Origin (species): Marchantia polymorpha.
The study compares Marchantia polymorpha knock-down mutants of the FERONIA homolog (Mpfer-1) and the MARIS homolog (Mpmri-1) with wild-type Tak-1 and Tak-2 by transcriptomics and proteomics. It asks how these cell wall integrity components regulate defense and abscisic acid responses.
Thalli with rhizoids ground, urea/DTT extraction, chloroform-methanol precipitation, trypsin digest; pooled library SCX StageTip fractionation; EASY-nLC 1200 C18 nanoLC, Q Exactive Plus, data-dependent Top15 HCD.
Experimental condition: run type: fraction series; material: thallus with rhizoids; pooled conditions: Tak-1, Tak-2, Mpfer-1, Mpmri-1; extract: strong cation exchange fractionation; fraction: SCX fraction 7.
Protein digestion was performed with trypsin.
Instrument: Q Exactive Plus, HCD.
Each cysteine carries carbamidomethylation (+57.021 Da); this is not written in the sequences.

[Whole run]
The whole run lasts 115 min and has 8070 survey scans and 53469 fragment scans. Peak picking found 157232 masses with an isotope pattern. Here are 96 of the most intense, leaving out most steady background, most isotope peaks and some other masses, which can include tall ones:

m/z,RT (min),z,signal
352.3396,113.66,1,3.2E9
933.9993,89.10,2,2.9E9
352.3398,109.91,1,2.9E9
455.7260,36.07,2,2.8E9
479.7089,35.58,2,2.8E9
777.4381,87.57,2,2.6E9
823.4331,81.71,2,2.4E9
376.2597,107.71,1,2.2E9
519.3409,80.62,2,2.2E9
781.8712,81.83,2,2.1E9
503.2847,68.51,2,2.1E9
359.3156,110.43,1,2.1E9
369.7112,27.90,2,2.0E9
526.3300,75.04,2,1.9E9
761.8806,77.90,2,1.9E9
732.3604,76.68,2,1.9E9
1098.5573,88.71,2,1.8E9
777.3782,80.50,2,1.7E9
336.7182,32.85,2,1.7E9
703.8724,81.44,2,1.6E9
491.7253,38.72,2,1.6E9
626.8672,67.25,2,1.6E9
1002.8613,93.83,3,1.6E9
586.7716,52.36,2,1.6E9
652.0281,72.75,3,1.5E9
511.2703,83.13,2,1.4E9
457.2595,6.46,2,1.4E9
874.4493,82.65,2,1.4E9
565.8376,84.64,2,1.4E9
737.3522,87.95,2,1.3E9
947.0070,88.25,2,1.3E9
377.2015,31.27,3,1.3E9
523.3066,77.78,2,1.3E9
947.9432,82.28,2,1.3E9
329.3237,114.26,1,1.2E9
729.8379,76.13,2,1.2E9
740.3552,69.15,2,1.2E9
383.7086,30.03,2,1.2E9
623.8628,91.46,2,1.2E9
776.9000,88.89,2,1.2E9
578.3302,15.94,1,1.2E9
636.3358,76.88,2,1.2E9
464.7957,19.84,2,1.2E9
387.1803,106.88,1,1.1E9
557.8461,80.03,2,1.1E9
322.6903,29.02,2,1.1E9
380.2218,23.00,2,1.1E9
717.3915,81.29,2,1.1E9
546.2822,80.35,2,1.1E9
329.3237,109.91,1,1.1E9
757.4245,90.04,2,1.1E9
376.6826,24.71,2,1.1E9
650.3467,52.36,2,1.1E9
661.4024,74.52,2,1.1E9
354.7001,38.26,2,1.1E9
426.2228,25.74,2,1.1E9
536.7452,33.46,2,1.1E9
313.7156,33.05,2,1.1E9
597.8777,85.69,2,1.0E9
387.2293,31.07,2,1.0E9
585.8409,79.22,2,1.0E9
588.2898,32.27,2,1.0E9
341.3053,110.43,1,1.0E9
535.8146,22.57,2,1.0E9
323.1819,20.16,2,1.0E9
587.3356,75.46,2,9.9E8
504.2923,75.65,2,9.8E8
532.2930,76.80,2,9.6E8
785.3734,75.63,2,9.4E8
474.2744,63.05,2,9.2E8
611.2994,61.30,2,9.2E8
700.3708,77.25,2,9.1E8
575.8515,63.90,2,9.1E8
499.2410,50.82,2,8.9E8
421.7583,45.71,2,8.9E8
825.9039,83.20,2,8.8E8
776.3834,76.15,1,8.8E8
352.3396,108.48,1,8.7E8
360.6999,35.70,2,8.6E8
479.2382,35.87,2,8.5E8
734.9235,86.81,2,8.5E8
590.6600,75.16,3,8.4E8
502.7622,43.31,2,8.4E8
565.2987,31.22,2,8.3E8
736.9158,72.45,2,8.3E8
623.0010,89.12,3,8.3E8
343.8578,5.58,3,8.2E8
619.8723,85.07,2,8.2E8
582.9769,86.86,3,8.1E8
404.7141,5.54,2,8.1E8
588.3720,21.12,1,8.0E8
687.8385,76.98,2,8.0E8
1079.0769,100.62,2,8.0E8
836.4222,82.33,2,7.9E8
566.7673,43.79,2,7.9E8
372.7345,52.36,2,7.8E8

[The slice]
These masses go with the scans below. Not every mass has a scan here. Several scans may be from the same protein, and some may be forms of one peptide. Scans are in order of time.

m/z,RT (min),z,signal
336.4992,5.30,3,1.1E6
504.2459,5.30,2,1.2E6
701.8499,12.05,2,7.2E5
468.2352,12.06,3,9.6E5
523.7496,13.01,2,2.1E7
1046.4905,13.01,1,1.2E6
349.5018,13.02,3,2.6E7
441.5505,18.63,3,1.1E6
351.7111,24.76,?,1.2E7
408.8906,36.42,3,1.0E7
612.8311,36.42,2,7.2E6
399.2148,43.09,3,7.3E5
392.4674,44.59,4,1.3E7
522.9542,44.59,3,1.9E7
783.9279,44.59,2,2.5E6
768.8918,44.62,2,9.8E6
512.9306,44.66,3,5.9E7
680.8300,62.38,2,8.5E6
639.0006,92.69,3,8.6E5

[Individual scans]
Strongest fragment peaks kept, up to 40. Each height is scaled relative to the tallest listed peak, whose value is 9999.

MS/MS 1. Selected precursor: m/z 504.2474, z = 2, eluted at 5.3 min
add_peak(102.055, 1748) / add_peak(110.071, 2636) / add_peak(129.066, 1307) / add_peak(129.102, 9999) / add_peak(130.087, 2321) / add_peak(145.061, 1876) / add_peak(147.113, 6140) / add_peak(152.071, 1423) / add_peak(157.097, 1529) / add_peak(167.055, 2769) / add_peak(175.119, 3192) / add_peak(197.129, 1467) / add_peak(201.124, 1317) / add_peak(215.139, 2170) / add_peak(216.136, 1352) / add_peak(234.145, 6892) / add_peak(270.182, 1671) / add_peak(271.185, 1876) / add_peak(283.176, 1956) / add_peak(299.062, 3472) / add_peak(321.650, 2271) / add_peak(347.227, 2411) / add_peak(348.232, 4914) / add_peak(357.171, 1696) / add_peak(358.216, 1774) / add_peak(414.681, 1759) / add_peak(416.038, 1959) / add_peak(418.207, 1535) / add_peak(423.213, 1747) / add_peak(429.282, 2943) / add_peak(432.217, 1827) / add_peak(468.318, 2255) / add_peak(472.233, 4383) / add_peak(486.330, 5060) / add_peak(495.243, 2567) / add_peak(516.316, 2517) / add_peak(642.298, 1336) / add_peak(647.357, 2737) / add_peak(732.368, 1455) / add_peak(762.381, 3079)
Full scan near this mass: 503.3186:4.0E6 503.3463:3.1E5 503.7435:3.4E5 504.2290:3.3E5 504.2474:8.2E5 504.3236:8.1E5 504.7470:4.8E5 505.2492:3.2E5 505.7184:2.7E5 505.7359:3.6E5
Best match: SGTDMSPGKK, near certain
Protein: Uncharacterized protein (Mp_7g11180, A0AAF6BYC1)
Fragment assignments:
add_peak(102.055, 1748) n/a / add_peak(110.071, 2636) n/a / add_peak(129.066, 1307) n/a / add_peak(129.102, 9999) y1-H2O / add_peak(130.087, 2321) y1-NH3 / add_peak(145.061, 1876) b2 / add_peak(147.113, 6140) y1 / add_peak(152.071, 1423) n/a / add_peak(157.097, 1529) n/a / add_peak(167.055, 2769) n/a / add_peak(175.119, 3192) n/a / add_peak(197.129, 1467) n/a / add_peak(201.124, 1317) n/a / add_peak(215.139, 2170) n/a / add_peak(216.136, 1352) n/a / add_peak(234.145, 6892) n/a / add_peak(270.182, 1671) n/a / add_peak(271.185, 1876) n/a / add_peak(283.176, 1956) int. PGK / add_peak(299.062, 3472) n/a / add_peak(321.650, 2271) n/a / add_peak(347.227, 2411) n/a / add_peak(348.232, 4914) n/a / add_peak(357.171, 1696) n/a / add_peak(358.216, 1774) n/a / add_peak(414.681, 1759) n/a / add_peak(416.038, 1959) n/a / add_peak(418.207, 1535) n/a / add_peak(423.213, 1747) y8-H2O^2 / add_peak(429.282, 2943) y4 / add_peak(432.217, 1827) y8^2 / add_peak(468.318, 2255) n/a / add_peak(472.233, 4383) n/a / add_peak(486.330, 5060) n/a / add_peak(495.243, 2567) p-H2O^2 / add_peak(516.316, 2517) y5 / add_peak(642.298, 1336) n/a / add_peak(647.357, 2737) y6 / add_peak(732.368, 1455) n/a / add_peak(762.381, 3079) y7

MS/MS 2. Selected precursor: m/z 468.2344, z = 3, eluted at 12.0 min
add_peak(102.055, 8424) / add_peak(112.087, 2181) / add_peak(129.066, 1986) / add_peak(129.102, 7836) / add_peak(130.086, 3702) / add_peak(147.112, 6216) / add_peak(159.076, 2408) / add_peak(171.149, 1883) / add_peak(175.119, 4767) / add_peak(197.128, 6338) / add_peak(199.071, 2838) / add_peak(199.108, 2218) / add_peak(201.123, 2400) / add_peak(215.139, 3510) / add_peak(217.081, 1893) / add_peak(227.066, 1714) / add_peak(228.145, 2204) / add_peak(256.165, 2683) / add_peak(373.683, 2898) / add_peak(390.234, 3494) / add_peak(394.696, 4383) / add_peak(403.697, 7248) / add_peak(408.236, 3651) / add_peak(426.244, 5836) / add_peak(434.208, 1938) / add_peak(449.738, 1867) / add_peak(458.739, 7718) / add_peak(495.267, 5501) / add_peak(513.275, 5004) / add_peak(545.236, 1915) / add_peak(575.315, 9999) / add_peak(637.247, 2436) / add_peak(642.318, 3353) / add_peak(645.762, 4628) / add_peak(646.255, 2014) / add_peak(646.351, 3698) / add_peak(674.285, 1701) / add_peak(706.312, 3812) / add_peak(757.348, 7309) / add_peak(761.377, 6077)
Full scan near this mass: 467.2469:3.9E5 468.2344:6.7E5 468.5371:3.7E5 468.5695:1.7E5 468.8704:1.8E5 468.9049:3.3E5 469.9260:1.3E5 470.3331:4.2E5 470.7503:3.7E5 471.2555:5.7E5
Best match: RAPTSEDAGQSGVK, near certain
Protein: Tyrosinase copper-binding domain-containing protein (Mp_6g17930, A0AAF6BT75)
Fragment assignments:
add_peak(102.055, 8424) imm. E / add_peak(112.087, 2181) imm. R-NH3 / add_peak(129.066, 1986) int. AG / add_peak(129.102, 7836) y1-H2O / add_peak(130.086, 3702) y1-NH3 / add_peak(147.112, 6216) y1 / add_peak(159.076, 2408) n/a / add_peak(171.149, 1883) n/a / add_peak(175.119, 4767) n/a / add_peak(197.128, 6338) n/a / add_peak(199.071, 2838) int. SE-H2O / add_peak(199.108, 2218) int. PT / add_peak(201.123, 2400) n/a / add_peak(215.139, 3510) n/a / add_peak(217.081, 1893) int. SE / add_peak(227.066, 1714) n/a / add_peak(228.145, 2204) b2 / add_peak(256.165, 2683) n/a / add_peak(373.683, 2898) n/a / add_peak(390.234, 3494) y4 / add_peak(394.696, 4383) n/a / add_peak(403.697, 7248) n/a / add_peak(408.236, 3651) b4-H2O / add_peak(426.244, 5836) b4 / add_peak(434.208, 1938) n/a / add_peak(449.738, 1867) n/a / add_peak(458.739, 7718) n/a / add_peak(495.267, 5501) b5-H2O / add_peak(513.275, 5004) b5 / add_peak(545.236, 1915) n/a / add_peak(575.315, 9999) y6 / add_peak(637.247, 2436) n/a / add_peak(642.318, 3353) b6 / add_peak(645.762, 4628) n/a / add_peak(646.255, 2014) n/a / add_peak(646.351, 3698) y7 / add_peak(674.285, 1701) n/a / add_peak(706.312, 3812) n/a / add_peak(757.348, 7309) b7 / add_peak(761.377, 6077) y8

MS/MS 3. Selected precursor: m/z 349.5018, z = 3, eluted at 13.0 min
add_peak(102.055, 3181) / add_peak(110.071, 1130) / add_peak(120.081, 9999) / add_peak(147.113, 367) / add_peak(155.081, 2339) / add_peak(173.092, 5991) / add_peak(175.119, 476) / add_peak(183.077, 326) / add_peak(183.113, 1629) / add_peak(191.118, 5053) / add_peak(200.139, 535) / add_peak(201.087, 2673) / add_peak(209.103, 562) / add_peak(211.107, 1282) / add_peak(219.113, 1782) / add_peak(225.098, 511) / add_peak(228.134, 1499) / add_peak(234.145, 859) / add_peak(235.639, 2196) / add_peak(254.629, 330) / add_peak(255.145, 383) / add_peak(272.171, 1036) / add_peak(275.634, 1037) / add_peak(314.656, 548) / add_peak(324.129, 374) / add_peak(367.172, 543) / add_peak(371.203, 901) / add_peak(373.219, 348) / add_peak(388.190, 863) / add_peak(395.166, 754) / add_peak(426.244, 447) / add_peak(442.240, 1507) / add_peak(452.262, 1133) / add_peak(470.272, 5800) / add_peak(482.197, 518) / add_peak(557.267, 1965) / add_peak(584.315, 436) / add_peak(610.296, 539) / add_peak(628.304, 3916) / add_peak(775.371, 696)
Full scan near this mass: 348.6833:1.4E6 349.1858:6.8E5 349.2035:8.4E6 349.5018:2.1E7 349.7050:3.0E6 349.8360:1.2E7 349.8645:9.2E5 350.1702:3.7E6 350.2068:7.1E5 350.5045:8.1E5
Best match: AEAFADAHSK, near certain
Protein: Uncharacterized protein (Mp_7g11180, A0AAF6BYC1)
Fragment assignments:
add_peak(102.055, 3181) imm. E / add_peak(110.071, 1130) imm. H / add_peak(120.081, 9999) imm. F / add_peak(147.113, 367) y1 / add_peak(155.081, 2339) n/a / add_peak(173.092, 5991) a2 / add_peak(175.119, 476) n/a / add_peak(183.077, 326) b2-H2O / add_peak(183.113, 1629) n/a / add_peak(191.118, 5053) int. AF-CO / add_peak(200.139, 535) n/a / add_peak(201.087, 2673) b2 / add_peak(209.103, 562) int. AH / add_peak(211.107, 1282) n/a / add_peak(219.113, 1782) int. AF / add_peak(225.098, 511) int. HS / add_peak(228.134, 1499) n/a / add_peak(234.145, 859) y2 / add_peak(235.639, 2196) n/a / add_peak(254.629, 330) n/a / add_peak(255.145, 383) n/a / add_peak(272.171, 1036) n/a / add_peak(275.634, 1037) n/a / add_peak(314.656, 548) y6^2 / add_peak(324.129, 374) int. DAH / add_peak(367.172, 543) n/a / add_peak(371.203, 901) y3 / add_peak(373.219, 348) n/a / add_peak(388.190, 863) y7^2 / add_peak(395.166, 754) int. ADAH / add_peak(426.244, 447) n/a / add_peak(442.240, 1507) y4 / add_peak(452.262, 1133) n/a / add_peak(470.272, 5800) n/a / add_peak(482.197, 518) n/a / add_peak(557.267, 1965) y5 / add_peak(584.315, 436) n/a / add_peak(610.296, 539) y6-H2O / add_peak(628.304, 3916) y6 / add_peak(775.371, 696) y7

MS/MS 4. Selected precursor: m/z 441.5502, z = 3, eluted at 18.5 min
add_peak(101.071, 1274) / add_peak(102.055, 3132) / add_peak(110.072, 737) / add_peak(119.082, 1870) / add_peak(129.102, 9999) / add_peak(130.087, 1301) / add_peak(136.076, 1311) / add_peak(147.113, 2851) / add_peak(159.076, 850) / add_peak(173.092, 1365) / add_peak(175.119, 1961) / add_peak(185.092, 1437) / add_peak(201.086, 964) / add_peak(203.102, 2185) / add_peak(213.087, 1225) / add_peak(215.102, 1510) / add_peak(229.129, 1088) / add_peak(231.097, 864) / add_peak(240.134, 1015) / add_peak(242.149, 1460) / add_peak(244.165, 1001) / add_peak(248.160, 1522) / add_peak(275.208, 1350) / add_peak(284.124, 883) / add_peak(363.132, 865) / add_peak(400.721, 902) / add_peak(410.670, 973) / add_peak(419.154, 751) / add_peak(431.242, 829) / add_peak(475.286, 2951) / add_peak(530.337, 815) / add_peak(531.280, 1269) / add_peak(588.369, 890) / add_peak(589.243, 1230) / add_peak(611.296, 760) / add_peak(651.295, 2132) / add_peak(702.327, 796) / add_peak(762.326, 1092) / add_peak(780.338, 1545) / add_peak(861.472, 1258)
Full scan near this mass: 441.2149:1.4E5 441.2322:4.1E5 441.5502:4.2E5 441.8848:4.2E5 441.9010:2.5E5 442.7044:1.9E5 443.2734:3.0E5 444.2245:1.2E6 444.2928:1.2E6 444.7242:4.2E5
Best match: TCAETTELNKR, very likely
Protein: Uncharacterized protein (Mp_7g11180, A0AAF6BYC1)
Fragment assignments:
add_peak(101.071, 1274) n/a / add_peak(102.055, 3132) imm. E / add_peak(110.072, 737) n/a / add_peak(119.082, 1870) n/a / add_peak(129.102, 9999) n/a / add_peak(130.087, 1301) n/a / add_peak(136.076, 1311) n/a / add_peak(147.113, 2851) n/a / add_peak(159.076, 850) n/a / add_peak(173.092, 1365) n/a / add_peak(175.119, 1961) y1 / add_peak(185.092, 1437) n/a / add_peak(201.086, 964) n/a / add_peak(203.102, 2185) n/a / add_peak(213.087, 1225) n/a / add_peak(215.102, 1510) n/a / add_peak(229.129, 1088) n/a / add_peak(231.097, 864) n/a / add_peak(240.134, 1015) n/a / add_peak(242.149, 1460) n/a / add_peak(244.165, 1001) n/a / add_peak(248.160, 1522) n/a / add_peak(275.208, 1350) n/a / add_peak(284.124, 883) n/a / add_peak(363.132, 865) n/a / add_peak(400.721, 902) n/a / add_peak(410.670, 973) n/a / add_peak(419.154, 751) n/a / add_peak(431.242, 829) y7^2 / add_peak(475.286, 2951) n/a / add_peak(530.337, 815) y4 / add_peak(531.280, 1269) y9^2 / add_peak(588.369, 890) n/a / add_peak(589.243, 1230) n/a / add_peak(611.296, 760) y10^2 / add_peak(651.295, 2132) n/a / add_peak(702.327, 796) n/a / add_peak(762.326, 1092) n/a / add_peak(780.338, 1545) n/a / add_peak(861.472, 1258) y7

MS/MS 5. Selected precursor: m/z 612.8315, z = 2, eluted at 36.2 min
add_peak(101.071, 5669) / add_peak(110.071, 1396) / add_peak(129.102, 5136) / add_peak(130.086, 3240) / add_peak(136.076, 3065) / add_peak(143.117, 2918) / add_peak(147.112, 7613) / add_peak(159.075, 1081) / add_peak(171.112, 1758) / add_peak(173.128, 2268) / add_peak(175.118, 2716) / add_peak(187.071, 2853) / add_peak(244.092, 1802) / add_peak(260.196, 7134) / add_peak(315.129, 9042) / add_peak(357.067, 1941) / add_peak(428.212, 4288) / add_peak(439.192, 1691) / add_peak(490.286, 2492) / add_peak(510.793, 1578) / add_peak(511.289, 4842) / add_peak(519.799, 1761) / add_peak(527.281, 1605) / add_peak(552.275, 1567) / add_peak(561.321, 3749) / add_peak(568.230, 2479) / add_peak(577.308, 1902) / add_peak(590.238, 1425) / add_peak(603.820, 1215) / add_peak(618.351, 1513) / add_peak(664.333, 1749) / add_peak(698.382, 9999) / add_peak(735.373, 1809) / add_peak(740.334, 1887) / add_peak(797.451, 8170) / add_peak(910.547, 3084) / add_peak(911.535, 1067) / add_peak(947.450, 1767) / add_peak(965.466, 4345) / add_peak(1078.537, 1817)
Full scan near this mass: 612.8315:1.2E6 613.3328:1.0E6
Best match: ADQLVHATEIK, near certain
Protein: Uncharacterized protein (Mp_7g11180, A0AAF6BYC1)
Fragment assignments:
add_peak(101.071, 5669) imm. Q / add_peak(110.071, 1396) imm. H / add_peak(129.102, 5136) y1-H2O / add_peak(130.086, 3240) y1-NH3 / add_peak(136.076, 3065) n/a / add_peak(143.117, 2918) n/a / add_peak(147.112, 7613) y1 / add_peak(159.075, 1081) a2 / add_peak(171.112, 1758) n/a / add_peak(173.128, 2268) n/a / add_peak(175.118, 2716) n/a / add_peak(187.071, 2853) b2 / add_peak(244.092, 1802) int. DQ / add_peak(260.196, 7134) y2 / add_peak(315.129, 9042) b3 / add_peak(357.067, 1941) n/a / add_peak(428.212, 4288) b4 / add_peak(439.192, 1691) int. HATE / add_peak(490.286, 2492) y4 / add_peak(510.793, 1578) y9-H2O^2 / add_peak(511.289, 4842) y9-NH3^2 / add_peak(519.799, 1761) y9^2 / add_peak(527.281, 1605) b5 / add_peak(552.275, 1567) n/a / add_peak(561.321, 3749) y5 / add_peak(568.230, 2479) n/a / add_peak(577.308, 1902) y10^2 / add_peak(590.238, 1425) n/a / add_peak(603.820, 1215) p-H2O^2 / add_peak(618.351, 1513) n/a / add_peak(664.333, 1749) b6 / add_peak(698.382, 9999) y6 / add_peak(735.373, 1809) b7 / add_peak(740.334, 1887) n/a / add_peak(797.451, 8170) y7 / add_peak(910.547, 3084) n/a / add_peak(911.535, 1067) n/a / add_peak(947.450, 1767) b9-H2O / add_peak(965.466, 4345) b9 / add_peak(1078.537, 1817) n/a

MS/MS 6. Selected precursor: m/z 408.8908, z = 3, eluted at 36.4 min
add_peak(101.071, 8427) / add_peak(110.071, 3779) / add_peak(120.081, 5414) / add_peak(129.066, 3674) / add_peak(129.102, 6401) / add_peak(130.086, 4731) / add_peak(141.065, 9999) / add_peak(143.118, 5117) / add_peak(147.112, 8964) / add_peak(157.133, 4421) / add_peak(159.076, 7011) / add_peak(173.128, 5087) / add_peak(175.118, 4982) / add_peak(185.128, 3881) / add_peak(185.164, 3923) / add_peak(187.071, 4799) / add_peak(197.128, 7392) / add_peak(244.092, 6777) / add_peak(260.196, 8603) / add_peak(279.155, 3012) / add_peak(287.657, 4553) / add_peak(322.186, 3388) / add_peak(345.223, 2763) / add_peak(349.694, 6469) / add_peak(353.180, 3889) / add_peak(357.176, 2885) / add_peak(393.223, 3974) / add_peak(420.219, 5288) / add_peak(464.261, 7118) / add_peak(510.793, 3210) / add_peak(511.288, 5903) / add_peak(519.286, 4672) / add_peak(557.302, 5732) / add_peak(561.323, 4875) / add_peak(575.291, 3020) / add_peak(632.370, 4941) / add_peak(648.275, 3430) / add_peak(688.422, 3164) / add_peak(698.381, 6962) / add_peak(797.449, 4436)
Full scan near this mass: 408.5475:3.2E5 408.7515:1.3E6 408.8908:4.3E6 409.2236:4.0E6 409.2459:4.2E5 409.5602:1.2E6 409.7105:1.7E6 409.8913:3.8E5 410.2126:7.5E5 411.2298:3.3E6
The same neutral mass as scan 5, in a different charge state and at about the same time. Recurring here: that scan's b2, y1, y2, y5, y6 and y7.
Best match: ADQLVHATEIK, near certain
Protein: Uncharacterized protein (Mp_7g11180, A0AAF6BYC1)
Fragment assignments:
add_peak(101.071, 8427) imm. Q / add_peak(110.071, 3779) imm. H / add_peak(120.081, 5414) n/a / add_peak(129.066, 3674) n/a / add_peak(129.102, 6401) y1-H2O / add_peak(130.086, 4731) y1-NH3 / add_peak(141.065, 9999) n/a / add_peak(143.118, 5117) n/a / add_peak(147.112, 8964) y1 / add_peak(157.133, 4421) n/a / add_peak(159.076, 7011) a2 / add_peak(173.128, 5087) n/a / add_peak(175.118, 4982) n/a / add_peak(185.128, 3881) n/a / add_peak(185.164, 3923) n/a / add_peak(187.071, 4799) b2 / add_peak(197.128, 7392) n/a / add_peak(244.092, 6777) n/a / add_peak(260.196, 8603) y2 / add_peak(279.155, 3012) n/a / add_peak(287.657, 4553) n/a / add_peak(322.186, 3388) n/a / add_peak(345.223, 2763) n/a / add_peak(349.694, 6469) y6^2 / add_peak(353.180, 3889) n/a / add_peak(357.176, 2885) int. DQL / add_peak(393.223, 3974) n/a / add_peak(420.219, 5288) n/a / add_peak(464.261, 7118) n/a / add_peak(510.793, 3210) y9-H2O^2 / add_peak(511.288, 5903) y9-NH3^2 / add_peak(519.286, 4672) n/a / add_peak(557.302, 5732) n/a / add_peak(561.323, 4875) y5 / add_peak(575.291, 3020) n/a / add_peak(632.370, 4941) n/a / add_peak(648.275, 3430) n/a / add_peak(688.422, 3164) n/a / add_peak(698.381, 6962) y6 / add_peak(797.449, 4436) y7

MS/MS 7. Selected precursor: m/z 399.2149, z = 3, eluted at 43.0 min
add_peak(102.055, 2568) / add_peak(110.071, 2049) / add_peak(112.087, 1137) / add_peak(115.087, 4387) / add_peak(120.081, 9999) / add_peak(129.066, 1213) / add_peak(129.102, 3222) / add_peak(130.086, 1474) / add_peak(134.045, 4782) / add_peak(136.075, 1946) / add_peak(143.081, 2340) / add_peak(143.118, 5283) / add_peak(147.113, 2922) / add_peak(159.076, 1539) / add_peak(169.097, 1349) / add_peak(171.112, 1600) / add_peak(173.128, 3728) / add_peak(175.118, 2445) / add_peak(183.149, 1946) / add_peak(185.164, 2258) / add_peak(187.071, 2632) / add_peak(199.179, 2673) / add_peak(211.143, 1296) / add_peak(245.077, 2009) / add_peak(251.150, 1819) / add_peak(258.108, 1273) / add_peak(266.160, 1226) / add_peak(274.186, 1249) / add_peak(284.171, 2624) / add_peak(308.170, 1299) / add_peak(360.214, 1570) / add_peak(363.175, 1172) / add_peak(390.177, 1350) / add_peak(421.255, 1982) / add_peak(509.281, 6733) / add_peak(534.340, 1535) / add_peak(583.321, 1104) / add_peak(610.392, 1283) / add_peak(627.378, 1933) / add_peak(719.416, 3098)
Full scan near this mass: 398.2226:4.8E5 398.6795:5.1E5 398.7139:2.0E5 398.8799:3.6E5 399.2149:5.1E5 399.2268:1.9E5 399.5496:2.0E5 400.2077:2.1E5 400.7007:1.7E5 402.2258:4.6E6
Best match: AAGEFPLPQHK isolated at M+1, near certain
Protein: Uncharacterized protein (Mp_7g11180, A0AAF6BYC1)
Fragment assignments:
add_peak(102.055, 2568) imm. E / add_peak(110.071, 2049) imm. H / add_peak(112.087, 1137) n/a / add_peak(115.087, 4387) a2 / add_peak(120.081, 9999) imm. F / add_peak(129.066, 1213) n/a / add_peak(129.102, 3222) y1-H2O / add_peak(130.086, 1474) y1-NH3 / add_peak(134.045, 4782) n/a / add_peak(136.075, 1946) n/a / add_peak(143.081, 2340) b2 / add_peak(143.118, 5283) n/a / add_peak(147.113, 2922) y1 / add_peak(159.076, 1539) n/a / add_peak(169.097, 1349) n/a / add_peak(171.112, 1600) n/a / add_peak(173.128, 3728) n/a / add_peak(175.118, 2445) n/a / add_peak(183.149, 1946) n/a / add_peak(185.164, 2258) n/a / add_peak(187.071, 2632) n/a / add_peak(199.179, 2673) n/a / add_peak(211.143, 1296) n/a / add_peak(245.077, 2009) n/a / add_peak(251.150, 1819) n/a / add_peak(258.108, 1273) int. AGE / add_peak(266.160, 1226) y2-H2O / add_peak(274.186, 1249) n/a / add_peak(284.171, 2624) y2 / add_peak(308.170, 1299) n/a / add_peak(360.214, 1570) y6^2 / add_peak(363.175, 1172) int. PQH / add_peak(390.177, 1350) n/a / add_peak(421.255, 1982) n/a / add_peak(509.281, 6733) y4 / add_peak(534.340, 1535) n/a / add_peak(583.321, 1104) n/a / add_peak(610.392, 1283) n/a / add_peak(627.378, 1933) n/a / add_peak(719.416, 3098) y6

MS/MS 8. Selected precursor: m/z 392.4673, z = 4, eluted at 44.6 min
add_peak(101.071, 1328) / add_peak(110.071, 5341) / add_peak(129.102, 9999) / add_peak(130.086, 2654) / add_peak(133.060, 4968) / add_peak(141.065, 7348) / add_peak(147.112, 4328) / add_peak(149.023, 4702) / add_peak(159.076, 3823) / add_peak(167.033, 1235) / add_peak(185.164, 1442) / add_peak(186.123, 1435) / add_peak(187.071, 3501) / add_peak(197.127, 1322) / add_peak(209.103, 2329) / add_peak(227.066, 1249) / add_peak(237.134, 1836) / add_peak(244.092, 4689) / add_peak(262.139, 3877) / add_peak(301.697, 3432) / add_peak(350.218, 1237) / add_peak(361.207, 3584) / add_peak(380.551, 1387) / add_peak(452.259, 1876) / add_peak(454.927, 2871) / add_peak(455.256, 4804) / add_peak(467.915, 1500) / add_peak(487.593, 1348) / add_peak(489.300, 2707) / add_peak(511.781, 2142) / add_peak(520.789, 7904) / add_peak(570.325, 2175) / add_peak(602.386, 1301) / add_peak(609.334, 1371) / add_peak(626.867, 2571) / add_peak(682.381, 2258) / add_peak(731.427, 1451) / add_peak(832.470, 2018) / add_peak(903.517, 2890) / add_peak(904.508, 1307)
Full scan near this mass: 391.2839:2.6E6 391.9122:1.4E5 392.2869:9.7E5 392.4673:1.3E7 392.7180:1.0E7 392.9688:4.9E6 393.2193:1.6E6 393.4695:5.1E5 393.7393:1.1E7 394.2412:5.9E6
Relative to scan 6, the neutral mass is about 342.19 Da heavier. Recurring here: that scan's b2 and y1. Shifted by that mass, divided by the ion's charge: that scan's y2 to 602.386 (y5 here), y5 to 903.517 (y8 here), y6^2 to 520.789 (y9^2 here).
Best match: ADQLVHATEIKVDK, near certain
Protein: Uncharacterized protein (Mp_7g11180, A0AAF6BYC1)
Fragment assignments:
add_peak(101.071, 1328) imm. Q / add_peak(110.071, 5341) imm. H / add_peak(129.102, 9999) y1-H2O / add_peak(130.086, 2654) y1-NH3 / add_peak(133.060, 4968) n/a / add_peak(141.065, 7348) n/a / add_peak(147.112, 4328) y1 / add_peak(149.023, 4702) n/a / add_peak(159.076, 3823) a2 / add_peak(167.033, 1235) n/a / add_peak(185.164, 1442) n/a / add_peak(186.123, 1435) n/a / add_peak(187.071, 3501) b2 / add_peak(197.127, 1322) n/a / add_peak(209.103, 2329) int. HA / add_peak(227.066, 1249) n/a / add_peak(237.134, 1836) int. VH / add_peak(244.092, 4689) int. DQ / add_peak(262.139, 3877) y2 / add_peak(301.697, 3432) y5^2 / add_peak(350.218, 1237) int. LVH / add_peak(361.207, 3584) y3 / add_peak(380.551, 1387) y10^3 / add_peak(452.259, 1876) y8^2 / add_peak(454.927, 2871) n/a / add_peak(455.256, 4804) n/a / add_peak(467.915, 1500) n/a / add_peak(487.593, 1348) n/a / add_peak(489.300, 2707) y4 / add_peak(511.781, 2142) y9-H2O^2 / add_peak(520.789, 7904) y9^2 / add_peak(570.325, 2175) y10^2 / add_peak(602.386, 1301) y5 / add_peak(609.334, 1371) n/a / add_peak(626.867, 2571) y11^2 / add_peak(682.381, 2258) y12-NH3^2 / add_peak(731.427, 1451) y6 / add_peak(832.470, 2018) y7 / add_peak(903.517, 2890) y8 / add_peak(904.508, 1307) n/a

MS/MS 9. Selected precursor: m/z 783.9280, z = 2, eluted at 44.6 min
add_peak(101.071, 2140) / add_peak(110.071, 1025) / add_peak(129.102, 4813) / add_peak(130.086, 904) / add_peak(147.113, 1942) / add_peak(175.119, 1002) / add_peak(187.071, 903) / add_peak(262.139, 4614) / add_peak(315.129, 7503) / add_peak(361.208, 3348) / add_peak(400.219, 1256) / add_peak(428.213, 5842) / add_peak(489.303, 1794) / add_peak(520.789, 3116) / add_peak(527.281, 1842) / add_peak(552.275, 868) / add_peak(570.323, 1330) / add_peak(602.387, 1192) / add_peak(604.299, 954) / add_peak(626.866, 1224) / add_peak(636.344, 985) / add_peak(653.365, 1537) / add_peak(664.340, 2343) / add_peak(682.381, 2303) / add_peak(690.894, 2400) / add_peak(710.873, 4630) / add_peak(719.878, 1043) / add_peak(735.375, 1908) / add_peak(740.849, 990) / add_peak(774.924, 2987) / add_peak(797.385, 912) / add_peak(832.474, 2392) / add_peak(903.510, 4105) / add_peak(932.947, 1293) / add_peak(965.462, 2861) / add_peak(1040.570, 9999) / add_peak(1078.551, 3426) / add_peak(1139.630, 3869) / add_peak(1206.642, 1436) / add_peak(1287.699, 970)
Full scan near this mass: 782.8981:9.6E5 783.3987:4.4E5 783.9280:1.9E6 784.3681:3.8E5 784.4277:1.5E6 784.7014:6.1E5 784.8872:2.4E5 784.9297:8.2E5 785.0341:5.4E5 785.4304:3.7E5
The same neutral mass as scan 8, in a different charge state and at about the same time. Shared peaks include that scan's y3, y4, y5, y7, y8, y9^2, y10^2 and y11^2.
Best match: ADQLVHATEIKVDK, near certain
Protein: Uncharacterized protein (Mp_7g11180, A0AAF6BYC1)
Fragment assignments:
add_peak(101.071, 2140) imm. Q / add_peak(110.071, 1025) imm. H / add_peak(129.102, 4813) y1-H2O / add_peak(130.086, 904) y1-NH3 / add_peak(147.113, 1942) y1 / add_peak(175.119, 1002) n/a / add_peak(187.071, 903) b2 / add_peak(262.139, 4614) y2 / add_peak(315.129, 7503) b3 / add_peak(361.208, 3348) y3 / add_peak(400.219, 1256) a4 / add_peak(428.213, 5842) b4 / add_peak(489.303, 1794) y4 / add_peak(520.789, 3116) y9^2 / add_peak(527.281, 1842) b5 / add_peak(552.275, 868) n/a / add_peak(570.323, 1330) y10^2 / add_peak(602.387, 1192) y5 / add_peak(604.299, 954) n/a / add_peak(626.866, 1224) y11^2 / add_peak(636.344, 985) a6 / add_peak(653.365, 1537) b12^2 / add_peak(664.340, 2343) b6 / add_peak(682.381, 2303) y12-NH3^2 / add_peak(690.894, 2400) y12^2 / add_peak(710.873, 4630) b13^2 / add_peak(719.878, 1043) n/a / add_peak(735.375, 1908) b7 / add_peak(740.849, 990) n/a / add_peak(774.924, 2987) p-H2O^2 / add_peak(797.385, 912) n/a / add_peak(832.474, 2392) y7 / add_peak(903.510, 4105) y8 / add_peak(932.947, 1293) n/a / add_peak(965.462, 2861) b9 / add_peak(1040.570, 9999) y9 / add_peak(1078.551, 3426) b10 / add_peak(1139.630, 3869) y10 / add_peak(1206.642, 1436) b11 / add_peak(1287.699, 970) b12-H2O

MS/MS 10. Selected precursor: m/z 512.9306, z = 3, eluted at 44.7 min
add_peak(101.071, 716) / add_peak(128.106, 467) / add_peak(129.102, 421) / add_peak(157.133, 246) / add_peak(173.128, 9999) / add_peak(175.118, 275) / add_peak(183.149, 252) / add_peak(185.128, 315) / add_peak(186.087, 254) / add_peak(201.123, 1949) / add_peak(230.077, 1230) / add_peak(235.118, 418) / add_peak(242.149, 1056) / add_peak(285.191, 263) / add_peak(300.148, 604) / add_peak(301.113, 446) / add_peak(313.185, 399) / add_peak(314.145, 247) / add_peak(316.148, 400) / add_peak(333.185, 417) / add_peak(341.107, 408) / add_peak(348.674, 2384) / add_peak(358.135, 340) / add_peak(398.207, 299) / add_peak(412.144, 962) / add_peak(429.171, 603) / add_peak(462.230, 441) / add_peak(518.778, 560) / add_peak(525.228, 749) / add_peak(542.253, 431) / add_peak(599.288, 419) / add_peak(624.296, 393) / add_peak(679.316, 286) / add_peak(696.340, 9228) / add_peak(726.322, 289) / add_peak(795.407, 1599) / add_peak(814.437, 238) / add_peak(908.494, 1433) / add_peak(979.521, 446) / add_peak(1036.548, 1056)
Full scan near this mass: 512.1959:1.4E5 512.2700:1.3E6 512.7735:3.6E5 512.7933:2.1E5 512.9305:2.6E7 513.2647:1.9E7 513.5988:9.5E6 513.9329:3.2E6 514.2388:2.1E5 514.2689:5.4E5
Best match: TVDNAGALVPHEASR, near certain
Protein: Uncharacterized protein (Mp_7g11180, A0AAF6BYC1)
Fragment assignments:
add_peak(101.071, 716) n/a / add_peak(128.106, 467) n/a / add_peak(129.102, 421) n/a / add_peak(157.133, 246) int. AL-CO / add_peak(173.128, 9999) a2 / add_peak(175.118, 275) y1 / add_peak(183.149, 252) n/a / add_peak(185.128, 315) int. AL / add_peak(186.087, 254) int. NA / add_peak(201.123, 1949) b2 / add_peak(230.077, 1230) int. DN / add_peak(235.118, 418) int. PH / add_peak(242.149, 1056) int. GAL / add_peak(285.191, 263) n/a / add_peak(300.148, 604) y5^2 / add_peak(301.113, 446) int. DNA / add_peak(313.185, 399) int. AGAL / add_peak(314.145, 247) int. NAGA / add_peak(316.148, 400) b3 / add_peak(333.185, 417) y3 / add_peak(341.107, 408) n/a / add_peak(348.674, 2384) y6^2 / add_peak(358.135, 340) int. DNAG / add_peak(398.207, 299) y7^2 / add_peak(412.144, 962) n/a / add_peak(429.171, 603) n/a / add_peak(462.230, 441) y4 / add_peak(518.778, 560) y10^2 / add_peak(525.228, 749) n/a / add_peak(542.253, 431) n/a / add_peak(599.288, 419) y5 / add_peak(624.296, 393) n/a / add_peak(679.316, 286) y6-NH3 / add_peak(696.340, 9228) y6 / add_peak(726.322, 289) n/a / add_peak(795.407, 1599) y7 / add_peak(814.437, 238) n/a / add_peak(908.494, 1433) y8 / add_peak(979.521, 446) y9 / add_peak(1036.548, 1056) y10

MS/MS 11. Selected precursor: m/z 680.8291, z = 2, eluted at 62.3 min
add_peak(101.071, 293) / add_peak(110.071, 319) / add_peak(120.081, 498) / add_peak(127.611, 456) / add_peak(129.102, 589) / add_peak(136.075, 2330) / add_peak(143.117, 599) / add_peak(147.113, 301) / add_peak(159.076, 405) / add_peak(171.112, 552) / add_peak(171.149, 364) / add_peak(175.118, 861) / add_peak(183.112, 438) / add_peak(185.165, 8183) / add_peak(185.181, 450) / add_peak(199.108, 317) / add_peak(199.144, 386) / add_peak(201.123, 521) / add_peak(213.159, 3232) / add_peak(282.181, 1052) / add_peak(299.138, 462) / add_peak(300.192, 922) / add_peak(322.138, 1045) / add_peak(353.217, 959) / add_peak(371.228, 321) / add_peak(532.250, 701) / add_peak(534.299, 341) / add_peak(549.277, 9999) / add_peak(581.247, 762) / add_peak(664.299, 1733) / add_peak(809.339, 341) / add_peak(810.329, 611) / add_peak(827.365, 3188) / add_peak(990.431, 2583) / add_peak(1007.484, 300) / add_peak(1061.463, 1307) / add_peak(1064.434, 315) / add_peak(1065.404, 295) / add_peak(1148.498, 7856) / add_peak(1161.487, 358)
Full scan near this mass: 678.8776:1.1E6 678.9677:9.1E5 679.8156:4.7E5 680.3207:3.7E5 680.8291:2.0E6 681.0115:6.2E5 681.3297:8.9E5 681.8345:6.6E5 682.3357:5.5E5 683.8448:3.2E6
Best match: VISAYYDPYNR, near certain
Protein: Ubiquitin-like modifier-activating enzyme ATG7 (MARPO_0015s0071, A0A2R6XGP5)
Fragment assignments:
add_peak(101.071, 293) n/a / add_peak(110.071, 319) n/a / add_peak(120.081, 498) n/a / add_peak(127.611, 456) n/a / add_peak(129.102, 589) n/a / add_peak(136.075, 2330) imm. Y / add_peak(143.117, 599) n/a / add_peak(147.113, 301) n/a / add_peak(159.076, 405) int. SA / add_peak(171.112, 552) n/a / add_peak(171.149, 364) n/a / add_peak(175.118, 861) y1 / add_peak(183.112, 438) int. IS-H2O / add_peak(185.165, 8183) a2 / add_peak(185.181, 450) n/a / add_peak(199.108, 317) n/a / add_peak(199.144, 386) n/a / add_peak(201.123, 521) int. IS / add_peak(213.159, 3232) b2 / add_peak(282.181, 1052) b3-H2O / add_peak(299.138, 462) n/a / add_peak(300.192, 922) b3 / add_peak(322.138, 1045) int. SAY / add_peak(353.217, 959) b4-H2O / add_peak(371.228, 321) b4 / add_peak(532.250, 701) y4-NH3 / add_peak(534.299, 341) n/a / add_peak(549.277, 9999) y4 / add_peak(581.247, 762) n/a / add_peak(664.299, 1733) y5 / add_peak(809.339, 341) n/a / add_peak(810.329, 611) n/a / add_peak(827.365, 3188) y6 / add_peak(990.431, 2583) y7 / add_peak(1007.484, 300) n/a / add_peak(1061.463, 1307) y8 / add_peak(1064.434, 315) n/a / add_peak(1065.404, 295) n/a / add_peak(1148.498, 7856) y9 / add_peak(1161.487, 358) n/a

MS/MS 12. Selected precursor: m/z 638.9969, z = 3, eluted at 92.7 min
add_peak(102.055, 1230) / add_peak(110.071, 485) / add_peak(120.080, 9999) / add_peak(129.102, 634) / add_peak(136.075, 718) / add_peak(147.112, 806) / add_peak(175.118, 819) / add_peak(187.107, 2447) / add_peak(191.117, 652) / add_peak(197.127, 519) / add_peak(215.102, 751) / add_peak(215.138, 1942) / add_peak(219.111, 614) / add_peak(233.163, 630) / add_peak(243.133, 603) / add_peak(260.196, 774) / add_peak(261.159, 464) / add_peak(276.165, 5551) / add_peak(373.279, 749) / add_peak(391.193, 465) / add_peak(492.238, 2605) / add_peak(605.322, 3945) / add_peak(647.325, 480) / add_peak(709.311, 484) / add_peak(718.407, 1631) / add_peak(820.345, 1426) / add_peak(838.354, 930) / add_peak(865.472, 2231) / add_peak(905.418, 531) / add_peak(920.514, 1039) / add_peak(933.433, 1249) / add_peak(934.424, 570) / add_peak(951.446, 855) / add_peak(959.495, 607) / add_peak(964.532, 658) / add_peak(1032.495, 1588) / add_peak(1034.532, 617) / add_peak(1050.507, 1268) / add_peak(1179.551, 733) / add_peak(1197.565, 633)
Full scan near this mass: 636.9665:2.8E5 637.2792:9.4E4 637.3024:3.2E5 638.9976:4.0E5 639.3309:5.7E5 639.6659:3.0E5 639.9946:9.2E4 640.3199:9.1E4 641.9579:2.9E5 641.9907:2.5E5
Best match: ELVDEHDIVFLLTDTR, near certain
Protein: Ubiquitin-like modifier-activating enzyme ATG7 (MARPO_0015s0071, A0A2R6XGP5)
Fragment assignments:
add_peak(102.055, 1230) a1 / add_peak(110.071, 485) imm. H / add_peak(120.080, 9999) imm. F / add_peak(129.102, 634) n/a / add_peak(136.075, 718) n/a / add_peak(147.112, 806) n/a / add_peak(175.118, 819) y1 / add_peak(187.107, 2447) int. VD-CO / add_peak(191.117, 652) n/a / add_peak(197.127, 519) n/a / add_peak(215.102, 751) int. VD / add_peak(215.138, 1942) a2 / add_peak(219.111, 614) n/a / add_peak(233.163, 630) int. FL-CO / add_peak(243.133, 603) b2 / add_peak(260.196, 774) n/a / add_peak(261.159, 464) int. FL / add_peak(276.165, 5551) y2 / add_peak(373.279, 749) n/a / add_peak(391.193, 465) y3 / add_peak(492.238, 2605) y4 / add_peak(605.322, 3945) y5 / add_peak(647.325, 480) n/a / add_peak(709.311, 484) n/a / add_peak(718.407, 1631) y6 / add_peak(820.345, 1426) b7-H2O / add_peak(838.354, 930) b7 / add_peak(865.472, 2231) y7 / add_peak(905.418, 531) n/a / add_peak(920.514, 1039) n/a / add_peak(933.433, 1249) b8-H2O / add_peak(934.424, 570) n/a / add_peak(951.446, 855) b8 / add_peak(959.495, 607) n/a / add_peak(964.532, 658) n/a / add_peak(1032.495, 1588) b9-H2O / add_peak(1034.532, 617) n/a / add_peak(1050.507, 1268) b9 / add_peak(1179.551, 733) n/a / add_peak(1197.565, 633) b10

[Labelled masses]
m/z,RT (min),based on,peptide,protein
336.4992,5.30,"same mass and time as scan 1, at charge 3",SGTDMSPGKK,Uncharacterized protein (A0AAF6BYC1)
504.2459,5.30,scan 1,SGTDMSPGKK,Uncharacterized protein (A0AAF6BYC1)
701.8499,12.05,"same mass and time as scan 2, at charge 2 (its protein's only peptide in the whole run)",RAPTSEDAGQSGVK,Tyrosinase copper-binding domain-containing protein (A0AAF6BT75) (rests on one peptide)
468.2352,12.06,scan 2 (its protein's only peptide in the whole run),RAPTSEDAGQSGVK,Tyrosinase copper-binding domain-containing protein (A0AAF6BT75) (rests on one peptide)
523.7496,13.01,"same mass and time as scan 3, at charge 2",AEAFADAHSK,Uncharacterized protein (A0AAF6BYC1)
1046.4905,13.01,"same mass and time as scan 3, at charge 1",AEAFADAHSK,Uncharacterized protein (A0AAF6BYC1)
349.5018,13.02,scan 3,AEAFADAHSK,Uncharacterized protein (A0AAF6BYC1)
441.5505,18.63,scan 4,TCAETTELNKR,Uncharacterized protein (A0AAF6BYC1)
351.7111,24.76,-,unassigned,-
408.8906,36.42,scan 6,ADQLVHATEIK,Uncharacterized protein (A0AAF6BYC1)
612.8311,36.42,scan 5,ADQLVHATEIK,Uncharacterized protein (A0AAF6BYC1)
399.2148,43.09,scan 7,AAGEFPLPQHK isolated at M+1,Uncharacterized protein (A0AAF6BYC1)
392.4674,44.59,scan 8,ADQLVHATEIKVDK,Uncharacterized protein (A0AAF6BYC1)
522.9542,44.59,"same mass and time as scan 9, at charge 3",ADQLVHATEIKVDK,Uncharacterized protein (A0AAF6BYC1)
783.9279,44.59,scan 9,ADQLVHATEIKVDK,Uncharacterized protein (A0AAF6BYC1)
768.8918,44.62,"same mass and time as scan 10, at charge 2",TVDNAGALVPHEASR,Uncharacterized protein (A0AAF6BYC1)
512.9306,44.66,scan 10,TVDNAGALVPHEASR,Uncharacterized protein (A0AAF6BYC1)
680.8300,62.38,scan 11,VISAYYDPYNR,Ubiquitin-like modifier-activating enzyme ATG7 (A0A2R6XGP5)
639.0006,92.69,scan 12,ELVDEHDIVFLLTDTR,Ubiquitin-like modifier-activating enzyme ATG7 (A0A2R6XGP5)

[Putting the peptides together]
- Scans 1, 3, 4, 5, 6, 7, 8, 9 and 10: 7 peptides of Uncharacterized protein (Mp_7g11180, A0AAF6BYC1). These scans cover residues 57-71, 85-94, 100-109, 159-172, 206-216 and 230-240 of its 255 residues.
- Scans 11 and 12: 2 peptides of Ubiquitin-like modifier-activating enzyme ATG7 (MARPO_0015s0071, A0A2R6XGP5). These scans cover residues 257-267 and 488-503 of its 717 residues.